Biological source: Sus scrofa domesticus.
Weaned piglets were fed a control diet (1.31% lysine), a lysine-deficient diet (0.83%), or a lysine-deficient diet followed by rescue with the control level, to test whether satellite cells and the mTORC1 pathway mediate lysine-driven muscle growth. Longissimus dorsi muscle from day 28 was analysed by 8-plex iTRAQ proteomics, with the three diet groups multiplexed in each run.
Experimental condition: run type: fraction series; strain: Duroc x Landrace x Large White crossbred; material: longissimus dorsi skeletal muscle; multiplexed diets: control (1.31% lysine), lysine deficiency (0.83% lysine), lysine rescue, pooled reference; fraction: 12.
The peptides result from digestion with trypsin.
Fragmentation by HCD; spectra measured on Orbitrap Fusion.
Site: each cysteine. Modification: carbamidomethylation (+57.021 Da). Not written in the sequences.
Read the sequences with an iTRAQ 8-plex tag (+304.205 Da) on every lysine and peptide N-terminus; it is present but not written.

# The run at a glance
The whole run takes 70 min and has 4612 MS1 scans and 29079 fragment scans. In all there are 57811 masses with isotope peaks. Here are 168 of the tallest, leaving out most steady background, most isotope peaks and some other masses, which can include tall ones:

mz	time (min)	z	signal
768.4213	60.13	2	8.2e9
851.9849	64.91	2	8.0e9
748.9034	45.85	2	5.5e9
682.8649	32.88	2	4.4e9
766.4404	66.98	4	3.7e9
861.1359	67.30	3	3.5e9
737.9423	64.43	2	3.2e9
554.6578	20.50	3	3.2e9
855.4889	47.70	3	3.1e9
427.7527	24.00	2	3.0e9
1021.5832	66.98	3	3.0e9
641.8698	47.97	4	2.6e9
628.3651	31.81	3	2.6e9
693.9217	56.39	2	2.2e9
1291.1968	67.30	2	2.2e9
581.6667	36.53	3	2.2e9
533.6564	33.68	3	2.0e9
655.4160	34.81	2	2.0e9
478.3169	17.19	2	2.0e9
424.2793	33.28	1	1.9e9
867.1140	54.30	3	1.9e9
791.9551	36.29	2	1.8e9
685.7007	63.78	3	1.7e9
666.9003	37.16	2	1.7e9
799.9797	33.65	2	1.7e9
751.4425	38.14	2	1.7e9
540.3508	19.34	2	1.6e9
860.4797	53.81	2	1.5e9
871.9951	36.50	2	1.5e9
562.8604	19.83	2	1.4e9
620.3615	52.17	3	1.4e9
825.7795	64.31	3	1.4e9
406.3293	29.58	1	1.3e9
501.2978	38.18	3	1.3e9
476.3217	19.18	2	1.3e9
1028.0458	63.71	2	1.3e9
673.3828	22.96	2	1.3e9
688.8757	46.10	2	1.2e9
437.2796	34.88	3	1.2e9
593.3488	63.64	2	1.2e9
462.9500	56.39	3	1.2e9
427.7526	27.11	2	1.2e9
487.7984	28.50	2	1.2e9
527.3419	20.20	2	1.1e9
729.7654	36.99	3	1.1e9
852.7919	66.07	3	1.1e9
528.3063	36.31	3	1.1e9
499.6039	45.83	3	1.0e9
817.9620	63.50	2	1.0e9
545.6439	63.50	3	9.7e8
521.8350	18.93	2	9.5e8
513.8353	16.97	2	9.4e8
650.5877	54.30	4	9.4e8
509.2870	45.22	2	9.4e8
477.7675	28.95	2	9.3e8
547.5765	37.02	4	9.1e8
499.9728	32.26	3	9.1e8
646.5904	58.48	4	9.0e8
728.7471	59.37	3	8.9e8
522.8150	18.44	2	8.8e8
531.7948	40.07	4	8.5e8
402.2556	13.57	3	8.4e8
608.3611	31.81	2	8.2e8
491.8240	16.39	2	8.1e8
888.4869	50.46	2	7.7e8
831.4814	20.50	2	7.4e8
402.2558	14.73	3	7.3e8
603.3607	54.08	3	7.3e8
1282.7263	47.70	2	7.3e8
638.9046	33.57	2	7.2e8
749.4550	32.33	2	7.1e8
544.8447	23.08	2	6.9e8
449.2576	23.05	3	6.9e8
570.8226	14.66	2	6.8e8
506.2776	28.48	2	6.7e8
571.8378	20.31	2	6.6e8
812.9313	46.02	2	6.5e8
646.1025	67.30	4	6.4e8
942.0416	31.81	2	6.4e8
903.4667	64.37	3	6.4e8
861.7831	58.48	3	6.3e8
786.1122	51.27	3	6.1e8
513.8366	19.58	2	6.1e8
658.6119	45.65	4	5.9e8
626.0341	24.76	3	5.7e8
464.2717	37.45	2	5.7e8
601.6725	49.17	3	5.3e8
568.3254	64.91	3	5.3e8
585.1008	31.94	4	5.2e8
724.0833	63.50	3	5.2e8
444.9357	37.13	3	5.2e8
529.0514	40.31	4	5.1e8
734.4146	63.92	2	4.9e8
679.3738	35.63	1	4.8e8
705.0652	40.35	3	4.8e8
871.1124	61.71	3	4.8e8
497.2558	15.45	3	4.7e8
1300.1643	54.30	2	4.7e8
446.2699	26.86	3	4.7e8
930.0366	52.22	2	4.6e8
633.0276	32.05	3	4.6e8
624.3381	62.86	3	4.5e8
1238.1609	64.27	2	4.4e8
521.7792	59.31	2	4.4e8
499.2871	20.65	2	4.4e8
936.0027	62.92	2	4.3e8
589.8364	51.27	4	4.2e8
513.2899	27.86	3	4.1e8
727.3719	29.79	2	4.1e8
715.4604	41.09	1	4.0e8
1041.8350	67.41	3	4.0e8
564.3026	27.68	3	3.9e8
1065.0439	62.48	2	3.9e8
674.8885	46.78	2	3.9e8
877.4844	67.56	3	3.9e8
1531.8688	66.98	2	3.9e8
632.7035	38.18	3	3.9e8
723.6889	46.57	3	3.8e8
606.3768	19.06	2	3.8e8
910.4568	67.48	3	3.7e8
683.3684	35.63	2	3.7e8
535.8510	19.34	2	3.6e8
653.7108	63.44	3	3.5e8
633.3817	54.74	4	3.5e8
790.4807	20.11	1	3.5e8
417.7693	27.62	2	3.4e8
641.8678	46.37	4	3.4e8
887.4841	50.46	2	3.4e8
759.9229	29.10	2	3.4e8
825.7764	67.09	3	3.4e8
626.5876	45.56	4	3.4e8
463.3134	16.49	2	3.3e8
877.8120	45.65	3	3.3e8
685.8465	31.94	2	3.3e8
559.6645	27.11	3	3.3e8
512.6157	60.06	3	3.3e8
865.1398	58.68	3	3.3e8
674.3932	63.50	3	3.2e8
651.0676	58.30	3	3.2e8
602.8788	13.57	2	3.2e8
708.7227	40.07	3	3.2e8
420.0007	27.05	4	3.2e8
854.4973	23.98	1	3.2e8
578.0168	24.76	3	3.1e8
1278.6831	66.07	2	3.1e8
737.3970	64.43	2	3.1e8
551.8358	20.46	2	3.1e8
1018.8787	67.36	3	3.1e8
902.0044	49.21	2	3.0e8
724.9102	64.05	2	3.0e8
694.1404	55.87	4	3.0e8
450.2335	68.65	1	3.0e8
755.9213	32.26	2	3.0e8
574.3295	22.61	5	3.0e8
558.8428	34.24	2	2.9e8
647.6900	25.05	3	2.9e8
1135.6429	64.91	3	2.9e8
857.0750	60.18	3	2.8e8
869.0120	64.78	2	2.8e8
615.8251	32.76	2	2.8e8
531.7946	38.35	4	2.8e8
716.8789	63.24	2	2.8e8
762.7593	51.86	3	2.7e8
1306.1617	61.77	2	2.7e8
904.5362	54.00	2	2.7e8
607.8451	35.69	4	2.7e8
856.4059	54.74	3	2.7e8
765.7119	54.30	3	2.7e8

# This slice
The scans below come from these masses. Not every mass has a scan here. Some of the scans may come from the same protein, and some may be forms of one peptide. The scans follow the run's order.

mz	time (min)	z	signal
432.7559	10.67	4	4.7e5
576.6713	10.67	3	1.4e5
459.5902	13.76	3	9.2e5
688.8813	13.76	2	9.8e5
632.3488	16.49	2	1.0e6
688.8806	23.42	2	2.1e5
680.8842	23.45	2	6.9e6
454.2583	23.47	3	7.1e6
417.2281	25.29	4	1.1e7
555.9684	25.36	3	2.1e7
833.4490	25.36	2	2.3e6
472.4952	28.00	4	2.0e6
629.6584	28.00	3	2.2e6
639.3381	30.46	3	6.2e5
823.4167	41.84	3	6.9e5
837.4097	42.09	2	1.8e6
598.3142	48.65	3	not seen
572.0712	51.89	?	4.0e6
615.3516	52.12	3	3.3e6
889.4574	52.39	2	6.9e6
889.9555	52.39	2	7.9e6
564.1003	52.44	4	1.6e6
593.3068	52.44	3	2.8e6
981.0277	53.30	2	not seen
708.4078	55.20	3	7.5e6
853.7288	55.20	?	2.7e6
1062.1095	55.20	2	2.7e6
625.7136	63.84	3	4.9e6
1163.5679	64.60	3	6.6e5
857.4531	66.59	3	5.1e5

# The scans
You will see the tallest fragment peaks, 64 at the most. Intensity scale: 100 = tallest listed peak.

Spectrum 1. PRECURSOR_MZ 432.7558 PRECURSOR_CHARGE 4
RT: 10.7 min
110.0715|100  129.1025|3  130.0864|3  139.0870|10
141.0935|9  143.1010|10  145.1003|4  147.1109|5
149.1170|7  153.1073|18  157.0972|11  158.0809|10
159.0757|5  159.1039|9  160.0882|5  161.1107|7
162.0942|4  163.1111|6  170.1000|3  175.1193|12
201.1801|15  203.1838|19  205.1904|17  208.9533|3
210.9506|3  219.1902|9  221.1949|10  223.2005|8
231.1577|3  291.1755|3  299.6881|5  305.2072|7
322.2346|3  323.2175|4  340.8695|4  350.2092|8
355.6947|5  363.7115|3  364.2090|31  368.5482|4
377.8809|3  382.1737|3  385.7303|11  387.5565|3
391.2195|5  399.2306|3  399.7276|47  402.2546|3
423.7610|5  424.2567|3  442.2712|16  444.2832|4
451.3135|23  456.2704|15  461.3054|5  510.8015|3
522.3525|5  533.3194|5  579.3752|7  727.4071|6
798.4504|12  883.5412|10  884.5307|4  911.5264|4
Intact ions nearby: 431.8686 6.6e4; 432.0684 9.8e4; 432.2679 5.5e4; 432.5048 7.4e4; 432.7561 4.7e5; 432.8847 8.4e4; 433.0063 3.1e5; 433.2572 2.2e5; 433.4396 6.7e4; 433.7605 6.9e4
Top hit: RHEAIHTGAK
Confidence: high
Could also be: none
Protein: Myc-associated zinc finger protein (A0A480YU22)
Fragment assignments:
110.0715 → imm(H)
399.7276 → b4²⁺
364.2090 → b3²⁺
451.3135 → y1
456.2704 → b5²⁺
798.4504 → b4
883.5412 → a5
350.2092 → b6³⁺
579.3752 → y3
727.4071 → b3
461.3054 → b1
299.6881 → b2²⁺
391.2195 → b4-NH3²⁺
355.6947 → b3-NH3²⁺
522.3525 → y2
159.0757 → int. TG
911.5264 → b5
291.1755 → b2-NH3²⁺
231.1577 → b1²⁺

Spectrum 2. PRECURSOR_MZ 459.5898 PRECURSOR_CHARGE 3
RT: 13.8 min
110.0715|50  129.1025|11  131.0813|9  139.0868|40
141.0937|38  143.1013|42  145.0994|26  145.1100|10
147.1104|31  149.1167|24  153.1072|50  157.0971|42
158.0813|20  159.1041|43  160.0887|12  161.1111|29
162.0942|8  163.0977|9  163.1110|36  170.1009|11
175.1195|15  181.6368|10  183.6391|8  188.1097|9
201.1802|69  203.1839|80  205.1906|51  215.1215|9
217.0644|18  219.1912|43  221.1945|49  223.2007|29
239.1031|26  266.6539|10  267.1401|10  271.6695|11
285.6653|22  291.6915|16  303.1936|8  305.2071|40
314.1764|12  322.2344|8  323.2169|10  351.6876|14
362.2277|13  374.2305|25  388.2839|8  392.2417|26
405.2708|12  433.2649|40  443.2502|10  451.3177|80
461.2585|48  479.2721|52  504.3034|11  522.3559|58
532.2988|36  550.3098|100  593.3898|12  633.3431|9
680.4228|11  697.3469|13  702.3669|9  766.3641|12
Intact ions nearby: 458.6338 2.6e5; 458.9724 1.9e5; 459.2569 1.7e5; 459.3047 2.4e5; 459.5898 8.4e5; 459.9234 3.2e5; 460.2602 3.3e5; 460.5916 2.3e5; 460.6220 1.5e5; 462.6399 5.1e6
Top hit: SSAM[Oxidation]SAAK
Confidence: high
Could also be: none
Protein: Malate dehydrogenase, cytoplasmic (MDH1, P11708)
Fragment assignments:
550.3098 → b3
451.3177 → y1
522.3559 → y2
479.2721 → b2
461.2585 → b2-H2O
532.2988 → b3-H2O
392.2417 → b1
697.3469 → b4
593.3898 → y3
766.3641 → b5-H2O
680.4228 → y4

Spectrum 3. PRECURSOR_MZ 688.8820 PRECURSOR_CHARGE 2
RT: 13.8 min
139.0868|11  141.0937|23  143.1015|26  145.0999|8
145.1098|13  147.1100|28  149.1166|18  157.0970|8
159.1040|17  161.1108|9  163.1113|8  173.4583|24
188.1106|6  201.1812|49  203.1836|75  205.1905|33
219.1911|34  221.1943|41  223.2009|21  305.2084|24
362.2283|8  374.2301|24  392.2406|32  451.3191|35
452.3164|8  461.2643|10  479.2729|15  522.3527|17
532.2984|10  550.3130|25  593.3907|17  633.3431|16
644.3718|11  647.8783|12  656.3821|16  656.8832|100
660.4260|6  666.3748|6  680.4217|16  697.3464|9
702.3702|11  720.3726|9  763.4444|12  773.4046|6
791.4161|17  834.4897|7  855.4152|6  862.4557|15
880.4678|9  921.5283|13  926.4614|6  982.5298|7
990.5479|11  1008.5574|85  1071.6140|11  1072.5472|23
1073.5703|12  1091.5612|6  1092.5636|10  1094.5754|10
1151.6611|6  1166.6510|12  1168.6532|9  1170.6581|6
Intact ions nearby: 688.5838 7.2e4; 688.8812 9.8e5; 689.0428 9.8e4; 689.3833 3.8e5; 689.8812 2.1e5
Same neutral mass as scan 2, in a different charge state and at about the same time. Shared peaks include that scan's b1, b2, b3, b4, y1, y2, y3 and y4.
Top hit: SSAM[Oxidation]SAAK
Confidence: high
Could also be: none
Protein: Malate dehydrogenase, cytoplasmic (MDH1, P11708)
Fragment assignments:
656.8832 → precursor-CH4SO²⁺
451.3191 → y1
392.2406 → b1
550.3130 → b3
593.3907 → y3
522.3527 → y2
791.4161 → b6-CH4SO
680.4217 → y4
862.4557 → b7-CH4SO
479.2729 → b2
921.5283 → y7-CH4SO
532.2984 → b3-H2O
461.2643 → b2-H2O
697.3464 → b4
834.4897 → y6-CH4SO
926.4614 → b7
855.4152 → b6

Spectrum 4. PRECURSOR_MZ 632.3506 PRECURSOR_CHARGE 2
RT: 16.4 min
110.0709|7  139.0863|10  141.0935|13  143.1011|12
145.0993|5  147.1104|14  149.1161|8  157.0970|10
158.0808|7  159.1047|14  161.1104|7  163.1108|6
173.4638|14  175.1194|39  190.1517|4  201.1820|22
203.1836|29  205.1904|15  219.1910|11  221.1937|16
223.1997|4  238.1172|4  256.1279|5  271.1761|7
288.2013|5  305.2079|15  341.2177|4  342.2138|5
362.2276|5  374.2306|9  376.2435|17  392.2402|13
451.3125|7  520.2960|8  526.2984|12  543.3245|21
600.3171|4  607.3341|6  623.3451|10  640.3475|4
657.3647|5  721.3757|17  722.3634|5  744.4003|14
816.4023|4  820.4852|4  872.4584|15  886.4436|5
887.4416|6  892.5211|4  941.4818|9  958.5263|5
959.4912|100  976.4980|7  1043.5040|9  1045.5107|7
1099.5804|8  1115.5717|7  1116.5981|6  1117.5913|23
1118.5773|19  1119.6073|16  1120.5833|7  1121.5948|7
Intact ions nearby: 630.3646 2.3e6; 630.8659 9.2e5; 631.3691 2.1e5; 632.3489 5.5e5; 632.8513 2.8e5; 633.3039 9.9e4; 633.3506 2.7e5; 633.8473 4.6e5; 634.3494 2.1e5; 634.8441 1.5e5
Top hit: SQSNPSALR
Confidence: high
Could also be: none
Protein: Transitional endoplasmic reticulum ATPase (VCP, P03974)
Fragment assignments:
175.1194 → y1
543.3245 → y5
721.3757 → b4
872.4584 → y8
744.4003 → y7
392.2402 → b1
526.2984 → y5-NH3
623.3451 → precursor-H2O²⁺
520.2960 → b2
271.1761 → y2-NH3
976.4980 → b7
887.4416 → b6-H2O
607.3341 → b3
657.3647 → y6
288.2013 → y2
256.1279 → int. PSA
342.2138 → y3-NH3
238.1172 → int. PSA-H2O
640.3475 → y6-NH3

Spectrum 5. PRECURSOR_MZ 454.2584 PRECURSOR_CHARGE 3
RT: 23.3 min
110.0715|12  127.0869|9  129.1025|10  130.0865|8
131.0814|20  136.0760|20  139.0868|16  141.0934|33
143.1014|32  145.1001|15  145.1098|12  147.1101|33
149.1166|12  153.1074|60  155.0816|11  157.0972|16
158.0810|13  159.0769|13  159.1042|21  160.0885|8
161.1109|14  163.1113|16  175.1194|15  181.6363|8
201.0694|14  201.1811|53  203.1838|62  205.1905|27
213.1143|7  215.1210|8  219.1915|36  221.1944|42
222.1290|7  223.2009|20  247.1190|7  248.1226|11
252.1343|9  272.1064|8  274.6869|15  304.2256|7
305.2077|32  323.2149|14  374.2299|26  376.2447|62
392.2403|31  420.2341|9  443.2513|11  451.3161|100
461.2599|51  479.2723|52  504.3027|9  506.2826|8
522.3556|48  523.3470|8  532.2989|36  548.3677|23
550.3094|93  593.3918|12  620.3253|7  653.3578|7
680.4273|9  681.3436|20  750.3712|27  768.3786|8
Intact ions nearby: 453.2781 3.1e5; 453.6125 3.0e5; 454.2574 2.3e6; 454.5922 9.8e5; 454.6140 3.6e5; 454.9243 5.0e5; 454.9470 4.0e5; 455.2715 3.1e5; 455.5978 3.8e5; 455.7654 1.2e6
Compared with scan 2, this peptide measures about 15.99 Da lighter. Recurring here: scan 2's b1, b2, b3, y1, y2, y3 and y4. Moved by the same mass: that scan's b4 to 681.3436.
Top hit: SSAMSAAK
Confidence: high
Could also be: none
Protein: Malate dehydrogenase, cytoplasmic (MDH1, P11708)
Fragment assignments:
451.3161 → y1
550.3094 → b3
479.2723 → b2
461.2599 → b2-H2O
522.3556 → y2
532.2989 → b3-H2O
305.2077 → whole tag
392.2403 → b1
750.3712 → b5-H2O
681.3436 → b4
593.3918 → y3
680.4273 → y4
768.3786 → b5
653.3578 → a4

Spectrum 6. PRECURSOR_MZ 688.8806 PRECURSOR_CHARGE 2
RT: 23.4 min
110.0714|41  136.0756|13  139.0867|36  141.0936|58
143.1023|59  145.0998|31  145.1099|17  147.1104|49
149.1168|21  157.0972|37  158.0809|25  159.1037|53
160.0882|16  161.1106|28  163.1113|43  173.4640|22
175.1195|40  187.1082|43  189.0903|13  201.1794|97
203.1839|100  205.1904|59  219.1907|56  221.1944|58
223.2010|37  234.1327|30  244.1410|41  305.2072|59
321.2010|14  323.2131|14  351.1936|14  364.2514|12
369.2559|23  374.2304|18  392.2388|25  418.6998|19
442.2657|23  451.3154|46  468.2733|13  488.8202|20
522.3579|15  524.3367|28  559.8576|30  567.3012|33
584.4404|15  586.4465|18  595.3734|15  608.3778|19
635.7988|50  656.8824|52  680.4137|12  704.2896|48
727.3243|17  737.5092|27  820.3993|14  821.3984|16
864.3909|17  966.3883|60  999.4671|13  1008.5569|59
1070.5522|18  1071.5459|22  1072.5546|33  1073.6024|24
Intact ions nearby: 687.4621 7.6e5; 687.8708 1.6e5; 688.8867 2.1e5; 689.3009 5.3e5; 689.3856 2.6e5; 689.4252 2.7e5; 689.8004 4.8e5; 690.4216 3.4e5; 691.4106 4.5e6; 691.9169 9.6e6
Top hit: SSAM[Oxidation]SAAK
Confidence: low
Could also be: none
Protein: Malate dehydrogenase, cytoplasmic (MDH1, P11708), if the peptide is right
Fragment assignments:
451.3154 → y1
392.2388 → b1
522.3579 → y2
680.4137 → y4
364.2514 → a1

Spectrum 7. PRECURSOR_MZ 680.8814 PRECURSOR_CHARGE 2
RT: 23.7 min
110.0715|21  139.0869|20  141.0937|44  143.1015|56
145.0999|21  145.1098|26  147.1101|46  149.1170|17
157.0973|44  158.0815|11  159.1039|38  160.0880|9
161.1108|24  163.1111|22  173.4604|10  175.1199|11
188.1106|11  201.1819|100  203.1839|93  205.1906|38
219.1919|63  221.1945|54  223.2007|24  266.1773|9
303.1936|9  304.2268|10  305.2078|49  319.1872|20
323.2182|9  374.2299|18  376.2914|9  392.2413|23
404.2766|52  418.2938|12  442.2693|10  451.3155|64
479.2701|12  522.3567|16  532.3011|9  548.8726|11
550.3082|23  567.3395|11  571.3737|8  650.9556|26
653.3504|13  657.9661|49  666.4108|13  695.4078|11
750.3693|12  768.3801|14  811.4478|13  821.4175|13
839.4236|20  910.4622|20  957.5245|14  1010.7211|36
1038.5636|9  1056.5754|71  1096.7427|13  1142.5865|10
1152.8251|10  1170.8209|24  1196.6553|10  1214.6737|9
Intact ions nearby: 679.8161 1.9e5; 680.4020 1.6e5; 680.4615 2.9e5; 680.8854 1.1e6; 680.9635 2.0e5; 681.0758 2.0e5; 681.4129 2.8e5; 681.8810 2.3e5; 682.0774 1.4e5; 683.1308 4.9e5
Same neutral mass as scan 5, at another charge and at about the same time. Recurring here: that scan's b1, b2, b3, b5, y1 and y2.
Top hit: SSAMSAAK
Confidence: fairly high
Could also be: none
Protein: Malate dehydrogenase, cytoplasmic (MDH1, P11708)
Fragment assignments:
451.3155 → y1
305.2078 → whole tag
392.2413 → b1
550.3082 → b3
839.4236 → b6
910.4622 → b7
522.3567 → y2
768.3801 → b5
811.4478 → y5
821.4175 → b6-H2O
750.3693 → b5-H2O
479.2701 → b2
532.3011 → b3-H2O

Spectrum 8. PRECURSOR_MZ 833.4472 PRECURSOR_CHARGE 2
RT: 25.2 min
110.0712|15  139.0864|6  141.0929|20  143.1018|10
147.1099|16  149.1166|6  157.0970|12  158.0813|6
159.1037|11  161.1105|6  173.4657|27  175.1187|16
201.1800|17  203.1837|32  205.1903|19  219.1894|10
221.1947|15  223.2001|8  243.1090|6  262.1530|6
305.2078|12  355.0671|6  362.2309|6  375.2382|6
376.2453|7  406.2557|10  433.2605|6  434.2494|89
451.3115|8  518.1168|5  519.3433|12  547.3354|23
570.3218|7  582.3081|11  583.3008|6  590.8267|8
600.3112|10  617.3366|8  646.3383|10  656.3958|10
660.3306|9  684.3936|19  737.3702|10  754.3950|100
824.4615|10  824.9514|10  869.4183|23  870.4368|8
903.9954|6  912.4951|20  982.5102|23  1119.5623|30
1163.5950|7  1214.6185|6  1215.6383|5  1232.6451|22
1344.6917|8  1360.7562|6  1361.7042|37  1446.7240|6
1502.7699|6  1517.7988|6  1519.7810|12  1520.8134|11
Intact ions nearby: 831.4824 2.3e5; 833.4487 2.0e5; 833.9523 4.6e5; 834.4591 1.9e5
Top hit: ELHLDHNQISR
Confidence: high
Could also be: none
Protein: Fibromodulin (A0A480MI09)
Fragment assignments:
754.3950 → y6
434.2494 → b1
1119.5623 → y9
869.4183 → y7
982.5102 → y8
547.3354 → b2
1232.6451 → y10
912.4951 → b5
684.3936 → b3
175.1187 → y1
110.0712 → imm(H)
519.3433 → a2
582.3081 → b7²⁺
656.3958 → a3
737.3702 → y6-NH3
646.3383 → b8²⁺
406.2557 → a1
824.4615 → precursor-H2O²⁺
600.3112 → y5-NH3
824.9514 → precursor-NH3²⁺
617.3366 → y5
1163.5950 → b7
262.1530 → y2
375.2382 → y3
243.1090 → int. NQ
1214.6185 → y10-H2O
1215.6383 → y10-NH3

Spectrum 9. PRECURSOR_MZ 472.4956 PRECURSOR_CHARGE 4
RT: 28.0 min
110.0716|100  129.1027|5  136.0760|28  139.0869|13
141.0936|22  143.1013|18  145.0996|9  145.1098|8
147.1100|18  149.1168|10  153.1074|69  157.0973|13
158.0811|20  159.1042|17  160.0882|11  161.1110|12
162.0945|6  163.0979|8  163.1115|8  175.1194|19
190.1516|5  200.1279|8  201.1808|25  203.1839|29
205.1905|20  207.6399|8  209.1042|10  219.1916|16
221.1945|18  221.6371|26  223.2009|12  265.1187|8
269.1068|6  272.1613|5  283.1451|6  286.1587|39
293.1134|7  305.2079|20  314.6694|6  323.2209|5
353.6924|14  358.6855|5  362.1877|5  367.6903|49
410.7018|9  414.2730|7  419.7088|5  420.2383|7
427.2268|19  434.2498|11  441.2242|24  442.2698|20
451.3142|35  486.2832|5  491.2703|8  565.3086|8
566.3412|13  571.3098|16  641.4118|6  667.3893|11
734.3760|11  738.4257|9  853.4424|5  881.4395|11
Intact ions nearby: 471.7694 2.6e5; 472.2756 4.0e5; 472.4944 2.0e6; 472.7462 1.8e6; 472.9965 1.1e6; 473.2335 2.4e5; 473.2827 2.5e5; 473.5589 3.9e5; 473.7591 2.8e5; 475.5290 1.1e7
Top hit: HEYFMHATDK
Confidence: high
Could also be: none
Protein: Dystroglycan 1 (DAG1, Q29243)
Fragment assignments:
110.0716 → imm(H)
367.6903 → b3²⁺
286.1587 → b2²⁺
451.3142 → y1
136.0760 → imm(Y)
221.6371 → b1²⁺
441.2242 → b4²⁺
442.2698 → b1
571.3098 → b2
566.3412 → y2
667.3893 → y3
734.3760 → b3
881.4395 → b4
209.1042 → int. HA
738.4257 → y4
265.1187 → int. EY-CO
414.2730 → a1
293.1134 → int. EY
269.1068 → int. MH
853.4424 → a4
358.6855 → b3-H2O²⁺

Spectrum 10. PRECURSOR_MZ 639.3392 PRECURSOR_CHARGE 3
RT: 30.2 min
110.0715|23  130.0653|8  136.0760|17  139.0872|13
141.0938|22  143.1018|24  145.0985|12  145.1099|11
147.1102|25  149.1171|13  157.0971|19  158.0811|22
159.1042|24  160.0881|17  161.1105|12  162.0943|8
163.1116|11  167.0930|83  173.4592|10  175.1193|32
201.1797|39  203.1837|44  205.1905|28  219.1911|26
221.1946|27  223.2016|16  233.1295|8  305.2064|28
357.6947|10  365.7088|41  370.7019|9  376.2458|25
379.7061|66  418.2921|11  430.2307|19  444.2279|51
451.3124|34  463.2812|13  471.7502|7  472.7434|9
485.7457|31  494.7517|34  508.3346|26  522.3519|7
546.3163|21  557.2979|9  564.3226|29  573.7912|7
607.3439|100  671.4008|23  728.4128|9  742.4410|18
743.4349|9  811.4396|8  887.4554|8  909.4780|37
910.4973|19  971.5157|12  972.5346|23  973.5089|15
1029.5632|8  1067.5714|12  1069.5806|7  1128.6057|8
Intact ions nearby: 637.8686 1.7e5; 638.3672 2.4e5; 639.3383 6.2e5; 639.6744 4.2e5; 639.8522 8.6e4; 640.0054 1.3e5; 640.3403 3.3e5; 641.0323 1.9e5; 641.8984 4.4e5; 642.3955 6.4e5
Top hit: no confident match

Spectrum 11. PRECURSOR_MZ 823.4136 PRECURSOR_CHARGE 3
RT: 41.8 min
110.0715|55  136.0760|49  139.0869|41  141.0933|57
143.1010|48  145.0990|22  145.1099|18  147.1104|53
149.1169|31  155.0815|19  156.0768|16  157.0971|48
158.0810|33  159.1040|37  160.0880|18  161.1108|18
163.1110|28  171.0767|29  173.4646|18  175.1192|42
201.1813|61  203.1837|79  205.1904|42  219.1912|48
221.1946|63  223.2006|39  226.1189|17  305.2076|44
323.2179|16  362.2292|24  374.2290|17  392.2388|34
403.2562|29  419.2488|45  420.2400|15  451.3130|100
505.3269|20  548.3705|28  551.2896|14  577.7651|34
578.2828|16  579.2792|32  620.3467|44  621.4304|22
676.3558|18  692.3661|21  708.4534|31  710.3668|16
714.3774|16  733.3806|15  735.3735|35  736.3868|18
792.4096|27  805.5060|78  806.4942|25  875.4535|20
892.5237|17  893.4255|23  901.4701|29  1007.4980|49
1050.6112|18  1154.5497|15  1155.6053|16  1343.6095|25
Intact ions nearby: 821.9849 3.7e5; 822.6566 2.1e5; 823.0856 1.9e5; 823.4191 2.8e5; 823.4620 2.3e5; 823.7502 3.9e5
Top hit: SIDDGTNM[Oxidation]TYGTSPSGLK
Confidence: high
Could also be: none
Protein: Calpain-3 (CAPN3, P43368)
Fragment assignments:
451.3130 → y1
805.5060 → y5
136.0760 → imm(Y)
1007.4980 → b7
620.3467 → b3
735.3735 → b4
392.2388 → b1
708.4534 → y4
403.2562 → y5²⁺
792.4096 → b5
621.4304 → y3
505.3269 → b2
875.4535 → b6-H2O
1050.6112 → y8
892.5237 → y6
1154.5497 → b8

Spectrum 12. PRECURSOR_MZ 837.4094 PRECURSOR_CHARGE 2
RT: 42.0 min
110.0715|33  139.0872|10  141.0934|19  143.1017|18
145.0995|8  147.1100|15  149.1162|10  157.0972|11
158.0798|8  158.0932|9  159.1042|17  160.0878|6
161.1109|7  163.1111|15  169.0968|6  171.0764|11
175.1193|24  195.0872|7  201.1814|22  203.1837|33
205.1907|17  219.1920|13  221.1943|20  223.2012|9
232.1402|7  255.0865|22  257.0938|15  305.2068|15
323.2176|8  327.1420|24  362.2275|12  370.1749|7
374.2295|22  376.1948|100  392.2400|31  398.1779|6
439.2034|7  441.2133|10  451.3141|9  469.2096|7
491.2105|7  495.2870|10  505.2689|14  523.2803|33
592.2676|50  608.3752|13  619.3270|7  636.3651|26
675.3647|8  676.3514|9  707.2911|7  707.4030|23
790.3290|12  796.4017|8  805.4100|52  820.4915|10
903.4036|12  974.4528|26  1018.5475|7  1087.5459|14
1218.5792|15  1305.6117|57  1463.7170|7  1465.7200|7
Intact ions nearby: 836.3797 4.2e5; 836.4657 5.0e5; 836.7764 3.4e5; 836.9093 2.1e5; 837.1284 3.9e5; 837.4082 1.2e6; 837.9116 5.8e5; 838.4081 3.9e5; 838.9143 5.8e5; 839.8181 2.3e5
Top hit: SMIALM[Oxidation]DTDGSGR
Confidence: high
Could also be: none
Protein: Calpain-3 (CAPN3, P43368)
Fragment assignments:
376.1948 → y4
805.4100 → precursor-CH4SO²⁺
592.2676 → y6
523.2803 → b2
392.2400 → b1
974.4528 → y10-CH4SO
636.3651 → b3
175.1193 → y1
707.4030 → b4
1218.5792 → y12-CH4SO
505.2689 → b2-H2O
608.3752 → a3
790.3290 → y8-CH4SO
820.4915 → b5
495.2870 → a2
158.0932 → y1-NH3
707.2911 → y7
1018.5475 → b7-CH4SO
232.1402 → y2

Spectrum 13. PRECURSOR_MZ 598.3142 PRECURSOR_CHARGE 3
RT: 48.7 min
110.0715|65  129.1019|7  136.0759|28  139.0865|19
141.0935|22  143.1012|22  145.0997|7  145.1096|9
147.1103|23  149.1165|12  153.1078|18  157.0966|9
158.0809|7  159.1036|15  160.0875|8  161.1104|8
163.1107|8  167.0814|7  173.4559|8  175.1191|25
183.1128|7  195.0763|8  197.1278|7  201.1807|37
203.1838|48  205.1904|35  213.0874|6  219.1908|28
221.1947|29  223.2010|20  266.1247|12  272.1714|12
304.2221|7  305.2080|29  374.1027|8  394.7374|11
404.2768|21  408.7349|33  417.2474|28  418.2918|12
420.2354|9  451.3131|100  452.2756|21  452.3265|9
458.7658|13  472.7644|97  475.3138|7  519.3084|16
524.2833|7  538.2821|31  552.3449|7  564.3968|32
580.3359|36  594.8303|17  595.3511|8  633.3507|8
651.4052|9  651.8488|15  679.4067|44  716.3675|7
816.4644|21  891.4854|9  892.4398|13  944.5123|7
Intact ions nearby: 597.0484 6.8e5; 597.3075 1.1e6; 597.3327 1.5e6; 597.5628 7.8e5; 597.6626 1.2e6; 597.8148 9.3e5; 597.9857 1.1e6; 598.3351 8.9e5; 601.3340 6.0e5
Top hit: not identified

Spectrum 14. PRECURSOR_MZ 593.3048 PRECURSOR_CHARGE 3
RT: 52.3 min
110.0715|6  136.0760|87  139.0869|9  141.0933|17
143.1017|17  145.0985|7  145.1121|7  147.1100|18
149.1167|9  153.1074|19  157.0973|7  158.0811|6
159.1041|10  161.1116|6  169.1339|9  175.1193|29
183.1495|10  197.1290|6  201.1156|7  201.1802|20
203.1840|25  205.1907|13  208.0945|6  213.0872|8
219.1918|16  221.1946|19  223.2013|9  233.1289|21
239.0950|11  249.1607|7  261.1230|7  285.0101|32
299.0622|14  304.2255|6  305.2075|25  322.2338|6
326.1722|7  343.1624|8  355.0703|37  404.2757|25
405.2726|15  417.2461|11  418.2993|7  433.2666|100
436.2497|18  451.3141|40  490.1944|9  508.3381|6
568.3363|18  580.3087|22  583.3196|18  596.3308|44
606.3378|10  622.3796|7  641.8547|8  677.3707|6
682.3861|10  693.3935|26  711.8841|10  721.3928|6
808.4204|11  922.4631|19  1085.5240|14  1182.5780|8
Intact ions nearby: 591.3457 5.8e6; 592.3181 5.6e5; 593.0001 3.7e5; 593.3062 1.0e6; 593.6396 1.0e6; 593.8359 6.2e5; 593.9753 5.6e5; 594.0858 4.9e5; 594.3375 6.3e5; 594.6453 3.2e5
Top hit: QYPYNDLYLER
Confidence: high
Could also be: none
Protein: NADH dehydrogenase [ubiquinone] 1 beta subcomplex subunit 8, mitochondrial (NDUFB8, F1RWL7)
Fragment assignments:
433.2666 → b1
136.0760 → imm(Y)
596.3308 → b2
175.1193 → y1
693.3935 → b3
580.3087 → y4
922.4631 → y7
568.3363 → a2
405.2726 → a1
1085.5240 → b6
808.4204 → y6
417.2461 → y3
490.1944 → int. PYND
1182.5780 → y9
343.1624 → int. NDL

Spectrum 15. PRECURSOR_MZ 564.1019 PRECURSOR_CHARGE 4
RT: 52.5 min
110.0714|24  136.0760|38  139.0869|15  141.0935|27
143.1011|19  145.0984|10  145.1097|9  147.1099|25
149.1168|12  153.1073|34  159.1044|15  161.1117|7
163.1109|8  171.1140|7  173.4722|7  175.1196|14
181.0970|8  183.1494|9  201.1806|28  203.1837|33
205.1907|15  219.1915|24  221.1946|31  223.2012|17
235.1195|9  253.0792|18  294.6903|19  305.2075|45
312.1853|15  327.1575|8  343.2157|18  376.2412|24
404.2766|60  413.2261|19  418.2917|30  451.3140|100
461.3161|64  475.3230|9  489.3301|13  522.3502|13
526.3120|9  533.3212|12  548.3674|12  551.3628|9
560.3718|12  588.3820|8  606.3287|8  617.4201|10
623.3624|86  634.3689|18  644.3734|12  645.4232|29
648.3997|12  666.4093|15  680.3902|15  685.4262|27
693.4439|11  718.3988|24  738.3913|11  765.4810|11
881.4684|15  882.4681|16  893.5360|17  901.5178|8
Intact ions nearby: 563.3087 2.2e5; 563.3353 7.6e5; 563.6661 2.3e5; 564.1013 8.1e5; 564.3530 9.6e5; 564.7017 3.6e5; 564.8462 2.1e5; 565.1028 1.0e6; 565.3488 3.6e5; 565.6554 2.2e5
Top hit: AIKPTLGLIDPLHTR
Confidence: high
Could also be: none
Protein: Hydroxyacid-oxoacid transhydrogenase, mitochondrial (A0A8D1VXQ2)
Fragment assignments:
623.3624 → y5
461.3161 → b3²⁺
645.4232 → b7²⁺
110.0714 → imm(H)
413.2261 → y3
312.1853 → y5²⁺
175.1196 → y1
489.3301 → b2
560.3718 → b5²⁺
738.3913 → y6
526.3120 → y4
551.3628 → b5-H2O²⁺
606.3287 → y5-NH3

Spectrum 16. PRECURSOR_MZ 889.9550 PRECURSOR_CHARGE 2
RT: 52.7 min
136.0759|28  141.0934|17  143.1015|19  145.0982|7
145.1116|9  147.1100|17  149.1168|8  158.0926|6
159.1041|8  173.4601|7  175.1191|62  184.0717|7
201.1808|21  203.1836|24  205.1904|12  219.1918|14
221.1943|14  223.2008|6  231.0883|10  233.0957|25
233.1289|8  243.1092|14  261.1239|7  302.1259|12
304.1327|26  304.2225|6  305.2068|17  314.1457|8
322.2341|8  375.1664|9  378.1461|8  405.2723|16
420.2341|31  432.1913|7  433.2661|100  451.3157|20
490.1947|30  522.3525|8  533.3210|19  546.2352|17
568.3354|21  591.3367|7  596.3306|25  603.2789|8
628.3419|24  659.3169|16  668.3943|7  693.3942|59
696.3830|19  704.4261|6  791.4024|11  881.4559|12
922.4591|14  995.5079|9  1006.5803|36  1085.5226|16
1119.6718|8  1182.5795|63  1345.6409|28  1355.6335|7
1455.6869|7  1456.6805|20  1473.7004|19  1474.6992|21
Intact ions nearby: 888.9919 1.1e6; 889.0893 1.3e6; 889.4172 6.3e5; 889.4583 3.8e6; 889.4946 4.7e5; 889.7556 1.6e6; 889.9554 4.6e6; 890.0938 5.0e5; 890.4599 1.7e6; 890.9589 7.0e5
Top hit: QYPYNDLYLER picked at isotope +1
Confidence: high
Could also be: none
Protein: NADH dehydrogenase [ubiquinone] 1 beta subcomplex subunit 8, mitochondrial (NDUFB8, F1RWL7)
Fragment assignments:
433.2661 → b1
1182.5795 → y9
175.1191 → y1
693.3942 → b3
490.1947 → int. PYND
136.0759 → imm(Y)
1345.6409 → y10
596.3306 → b2
568.3354 → a2
1085.5226 → b6
405.2723 → a1
922.4591 → y7
791.4024 → y6-NH3
375.1664 → int. PYN
603.2789 → int. PYNDL
158.0926 → y1-NH3

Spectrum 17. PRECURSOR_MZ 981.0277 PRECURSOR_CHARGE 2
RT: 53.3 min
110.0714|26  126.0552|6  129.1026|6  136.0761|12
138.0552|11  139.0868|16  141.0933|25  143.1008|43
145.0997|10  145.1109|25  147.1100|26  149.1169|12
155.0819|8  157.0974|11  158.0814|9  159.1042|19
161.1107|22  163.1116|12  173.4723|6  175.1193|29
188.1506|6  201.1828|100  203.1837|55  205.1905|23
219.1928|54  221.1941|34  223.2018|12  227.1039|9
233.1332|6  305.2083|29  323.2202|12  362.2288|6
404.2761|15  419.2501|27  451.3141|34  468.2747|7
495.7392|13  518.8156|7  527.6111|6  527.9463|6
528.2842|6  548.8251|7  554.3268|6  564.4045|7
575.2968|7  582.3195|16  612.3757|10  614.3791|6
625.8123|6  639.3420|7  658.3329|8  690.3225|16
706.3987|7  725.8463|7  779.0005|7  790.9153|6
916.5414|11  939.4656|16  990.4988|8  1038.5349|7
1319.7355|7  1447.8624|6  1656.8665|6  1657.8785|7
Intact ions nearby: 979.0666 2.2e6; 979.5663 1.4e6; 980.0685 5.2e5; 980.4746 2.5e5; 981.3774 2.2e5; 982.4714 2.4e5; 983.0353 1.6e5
Top hit: NYGWNVEETIK
Confidence: fairly high
Could also be: none
Protein: Thioredoxin reductase 1, cytoplasmic (A0A8D0MNU5)
Fragment assignments:
582.3195 → b2
939.4656 → b5
136.0761 → imm(Y)
1038.5349 → b6
564.4045 → y2
639.3420 → b3
554.3268 → a2

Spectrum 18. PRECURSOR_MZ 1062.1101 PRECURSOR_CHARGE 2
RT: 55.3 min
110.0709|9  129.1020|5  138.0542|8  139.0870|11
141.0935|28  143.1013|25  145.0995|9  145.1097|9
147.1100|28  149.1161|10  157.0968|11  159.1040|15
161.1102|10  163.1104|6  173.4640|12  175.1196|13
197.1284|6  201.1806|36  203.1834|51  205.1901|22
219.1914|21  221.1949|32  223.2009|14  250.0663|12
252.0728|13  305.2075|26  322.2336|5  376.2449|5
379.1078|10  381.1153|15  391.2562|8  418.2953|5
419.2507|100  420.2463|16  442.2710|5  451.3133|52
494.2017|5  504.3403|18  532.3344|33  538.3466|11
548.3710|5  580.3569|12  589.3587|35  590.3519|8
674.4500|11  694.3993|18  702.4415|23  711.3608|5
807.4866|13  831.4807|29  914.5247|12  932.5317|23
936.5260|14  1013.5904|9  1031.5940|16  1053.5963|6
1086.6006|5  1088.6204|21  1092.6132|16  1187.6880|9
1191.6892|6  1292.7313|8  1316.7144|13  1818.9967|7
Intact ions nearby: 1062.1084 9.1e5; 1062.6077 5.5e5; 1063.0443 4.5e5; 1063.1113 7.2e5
Top hit: NIGLETVGVEINEK
Confidence: high
Could also be: none
Protein: Thioredoxin reductase 1, cytoplasmic (A0A8D0MNU5)
Fragment assignments:
419.2507 → b1
451.3133 → y1
589.3587 → b3
532.3344 → b2
831.4807 → b5
932.5317 → b6
702.4415 → b4
1088.6204 → b8
694.3993 → y3
504.3403 → a2
1092.6132 → y7
1031.5940 → b7
936.5260 → y5
1316.7144 → b10
807.4866 → y4
580.3569 → y2
914.5247 → b6-H2O
674.4500 → a4
157.0968 → int. VG
1013.5904 → b7-H2O
1187.6880 → b9
1292.7313 → y9
391.2562 → a1
1191.6892 → y8
1053.5963 → precursor-NH3²⁺
129.1020 → int. VG-CO

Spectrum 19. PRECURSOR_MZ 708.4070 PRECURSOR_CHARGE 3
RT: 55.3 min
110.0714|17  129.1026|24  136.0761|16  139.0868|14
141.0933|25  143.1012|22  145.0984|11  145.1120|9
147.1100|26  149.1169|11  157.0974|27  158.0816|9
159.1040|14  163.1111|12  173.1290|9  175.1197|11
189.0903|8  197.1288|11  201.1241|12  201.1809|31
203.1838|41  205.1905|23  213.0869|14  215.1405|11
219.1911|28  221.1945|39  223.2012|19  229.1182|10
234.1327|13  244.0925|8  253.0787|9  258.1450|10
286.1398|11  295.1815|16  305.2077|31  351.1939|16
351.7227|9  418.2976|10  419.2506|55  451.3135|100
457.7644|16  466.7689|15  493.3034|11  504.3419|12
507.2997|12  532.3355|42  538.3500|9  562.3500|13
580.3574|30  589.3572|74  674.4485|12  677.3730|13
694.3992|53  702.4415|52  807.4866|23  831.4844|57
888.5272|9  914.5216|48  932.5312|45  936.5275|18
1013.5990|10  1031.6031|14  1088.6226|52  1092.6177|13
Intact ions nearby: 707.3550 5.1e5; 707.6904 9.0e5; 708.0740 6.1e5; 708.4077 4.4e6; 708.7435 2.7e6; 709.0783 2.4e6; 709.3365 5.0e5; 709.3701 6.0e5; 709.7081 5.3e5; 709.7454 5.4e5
The same neutral mass as scan 18, at another charge and at about the same time. The peaks in common include that scan's b7, b8, y1, y2, y3, y4, y5 and y7.
Top hit: NIGLETVGVEINEK
Confidence: high
Could also be: none
Protein: Thioredoxin reductase 1, cytoplasmic (A0A8D0MNU5)
Fragment assignments:
451.3135 → y1
589.3572 → b3
831.4844 → b5
419.2506 → b1
694.3992 → y3
1088.6226 → b8
702.4415 → b4
914.5216 → b6-H2O
932.5312 → b6
532.3355 → b2
580.3574 → y2
157.0974 → int. VG
129.1026 → int. VG-CO
807.4866 → y4
936.5275 → y5
1031.6031 → b7
677.3730 → y3-NH3
1092.6177 → y7
562.3500 → y2-H2O
504.3419 → a2
201.1241 → int. TV
674.4485 → a4
286.1398 → int. GVE
1013.5990 → b7-H2O
229.1182 → int. VE
258.1450 → int. TVG
173.1290 → int. TV-CO
244.0925 → int. NE

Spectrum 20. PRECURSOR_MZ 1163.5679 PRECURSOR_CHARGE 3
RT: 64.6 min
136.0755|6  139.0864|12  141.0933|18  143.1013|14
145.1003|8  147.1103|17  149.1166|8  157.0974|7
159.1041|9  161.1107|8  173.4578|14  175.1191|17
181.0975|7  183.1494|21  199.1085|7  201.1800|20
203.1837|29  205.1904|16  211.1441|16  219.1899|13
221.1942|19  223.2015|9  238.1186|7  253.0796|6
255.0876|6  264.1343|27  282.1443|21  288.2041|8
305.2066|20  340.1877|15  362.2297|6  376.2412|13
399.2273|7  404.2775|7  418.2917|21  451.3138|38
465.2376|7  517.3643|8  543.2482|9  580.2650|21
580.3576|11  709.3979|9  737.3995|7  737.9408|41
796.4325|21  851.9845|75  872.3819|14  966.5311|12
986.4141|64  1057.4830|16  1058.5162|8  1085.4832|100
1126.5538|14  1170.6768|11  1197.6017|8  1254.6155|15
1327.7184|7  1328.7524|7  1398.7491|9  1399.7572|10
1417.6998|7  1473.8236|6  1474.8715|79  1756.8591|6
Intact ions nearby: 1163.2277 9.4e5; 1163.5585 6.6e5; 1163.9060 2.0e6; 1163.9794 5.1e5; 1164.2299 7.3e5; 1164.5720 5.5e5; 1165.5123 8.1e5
Top hit: CDYENVPTTVFTPLEYGACGLSEEK picked at isotope +1
Confidence: high
Could also be: none
Protein: Thioredoxin reductase 1, cytoplasmic (A0A8D0MNU5)
Fragment assignments:
1085.4832 → b6
986.4141 → b5
451.3138 → y1
580.2650 → b2
796.4325 → y4
1057.4830 → a6
1254.6155 → y9
872.3819 → b4
1126.5538 → y7
966.5311 → y6
580.3576 → y2
709.3979 → y3
1197.6017 → y8
1417.6998 → y10
465.2376 → b1
136.0755 → imm(Y)
1756.8591 → y13

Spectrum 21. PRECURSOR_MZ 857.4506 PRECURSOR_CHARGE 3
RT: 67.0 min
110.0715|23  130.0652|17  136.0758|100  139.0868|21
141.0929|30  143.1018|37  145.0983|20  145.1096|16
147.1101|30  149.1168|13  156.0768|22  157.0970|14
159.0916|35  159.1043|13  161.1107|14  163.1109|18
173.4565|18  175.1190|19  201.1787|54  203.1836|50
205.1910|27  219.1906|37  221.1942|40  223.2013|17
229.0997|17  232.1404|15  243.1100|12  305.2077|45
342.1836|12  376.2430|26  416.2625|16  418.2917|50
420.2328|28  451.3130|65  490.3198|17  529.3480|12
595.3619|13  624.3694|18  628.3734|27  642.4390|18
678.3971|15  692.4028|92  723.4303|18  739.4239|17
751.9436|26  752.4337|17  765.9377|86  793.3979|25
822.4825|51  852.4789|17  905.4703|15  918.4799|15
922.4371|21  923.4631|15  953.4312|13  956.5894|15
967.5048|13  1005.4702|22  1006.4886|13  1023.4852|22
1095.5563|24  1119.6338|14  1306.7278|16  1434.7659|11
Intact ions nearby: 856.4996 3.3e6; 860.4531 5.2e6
Top hit: ATNSDETIEGEYNTVLLAIGR
Confidence: fairly high
Could also be: none
Protein: Thioredoxin reductase 1, cytoplasmic (A0A8D0MNU5)
Fragment assignments:
136.0758 → imm(Y)
376.2430 → b1
793.3979 → b5
1005.4702 → b7-H2O
1023.4852 → b7
922.4371 → b6
175.1190 → y1
642.4390 → y6
416.2625 → y4
232.1404 → y2
956.5894 → y9
1119.6338 → y10
529.3480 → y5
1434.7659 → y13

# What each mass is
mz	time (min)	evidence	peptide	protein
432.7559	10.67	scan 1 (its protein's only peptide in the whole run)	RHEAIHTGAK	Myc-associated zinc finger protein (A0A480YU22) (rests on one peptide)
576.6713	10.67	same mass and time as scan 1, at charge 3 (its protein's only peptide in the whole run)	RHEAIHTGAK	Myc-associated zinc finger protein (A0A480YU22) (rests on one peptide)
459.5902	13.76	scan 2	SSAM[Oxidation]SAAK	MDH1
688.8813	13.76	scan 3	SSAM[Oxidation]SAAK	MDH1
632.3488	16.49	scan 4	SQSNPSALR	VCP
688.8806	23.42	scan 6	SSAM[Oxidation]SAAK (only a guess)	MDH1, if the peptide is right
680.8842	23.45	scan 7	SSAMSAAK	MDH1
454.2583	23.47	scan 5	SSAMSAAK	MDH1
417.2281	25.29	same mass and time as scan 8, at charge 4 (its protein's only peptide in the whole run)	ELHLDHNQISR	Fibromodulin (A0A480MI09) (rests on one peptide)
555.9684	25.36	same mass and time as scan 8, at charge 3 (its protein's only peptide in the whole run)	ELHLDHNQISR	Fibromodulin (A0A480MI09) (rests on one peptide)
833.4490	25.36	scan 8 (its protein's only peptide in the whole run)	ELHLDHNQISR	Fibromodulin (A0A480MI09) (rests on one peptide)
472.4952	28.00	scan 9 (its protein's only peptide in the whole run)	HEYFMHATDK	DAG1 (rests on one peptide)
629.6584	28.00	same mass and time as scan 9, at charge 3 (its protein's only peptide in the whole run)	HEYFMHATDK	DAG1 (rests on one peptide)
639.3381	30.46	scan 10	unlabelled	-
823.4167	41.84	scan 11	SIDDGTNM[Oxidation]TYGTSPSGLK	CAPN3
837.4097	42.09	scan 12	SMIALM[Oxidation]DTDGSGR	CAPN3
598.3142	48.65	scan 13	unlabelled	-
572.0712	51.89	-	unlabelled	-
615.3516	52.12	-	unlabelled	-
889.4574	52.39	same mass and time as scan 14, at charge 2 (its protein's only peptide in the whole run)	QYPYNDLYLER	NDUFB8 (rests on one peptide)
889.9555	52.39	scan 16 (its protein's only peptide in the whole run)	QYPYNDLYLER picked at isotope +1	NDUFB8 (rests on one peptide)
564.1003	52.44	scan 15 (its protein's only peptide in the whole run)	AIKPTLGLIDPLHTR	Hydroxyacid-oxoacid transhydrogenase, mitochondrial (A0A8D1VXQ2) (rests on one peptide)
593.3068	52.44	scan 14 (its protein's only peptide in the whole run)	QYPYNDLYLER	NDUFB8 (rests on one peptide)
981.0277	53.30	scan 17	NYGWNVEETIK	Thioredoxin reductase 1, cytoplasmic (A0A8D0MNU5)
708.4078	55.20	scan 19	NIGLETVGVEINEK	Thioredoxin reductase 1, cytoplasmic (A0A8D0MNU5)
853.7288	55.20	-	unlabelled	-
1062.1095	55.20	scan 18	NIGLETVGVEINEK	Thioredoxin reductase 1, cytoplasmic (A0A8D0MNU5)
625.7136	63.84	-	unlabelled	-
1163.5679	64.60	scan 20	CDYENVPTTVFTPLEYGACGLSEEK picked at isotope +1	Thioredoxin reductase 1, cytoplasmic (A0A8D0MNU5)
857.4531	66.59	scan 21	ATNSDETIEGEYNTVLLAIGR	Thioredoxin reductase 1, cytoplasmic (A0A8D0MNU5)

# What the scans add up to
- Scans 11 and 12: 2 peptides of Calpain-3 (CAPN3, P43368). These scans cover residues 264-281 and 699-711 of its 821 residues.
- Scans 17, 18, 19, 20 and 21: 4 peptides of Thioredoxin reductase 1, cytoplasmic (A0A8D0MNU5). These scans cover residues 232-242, 420-440, 446-459 and 512-536 of its 645 residues.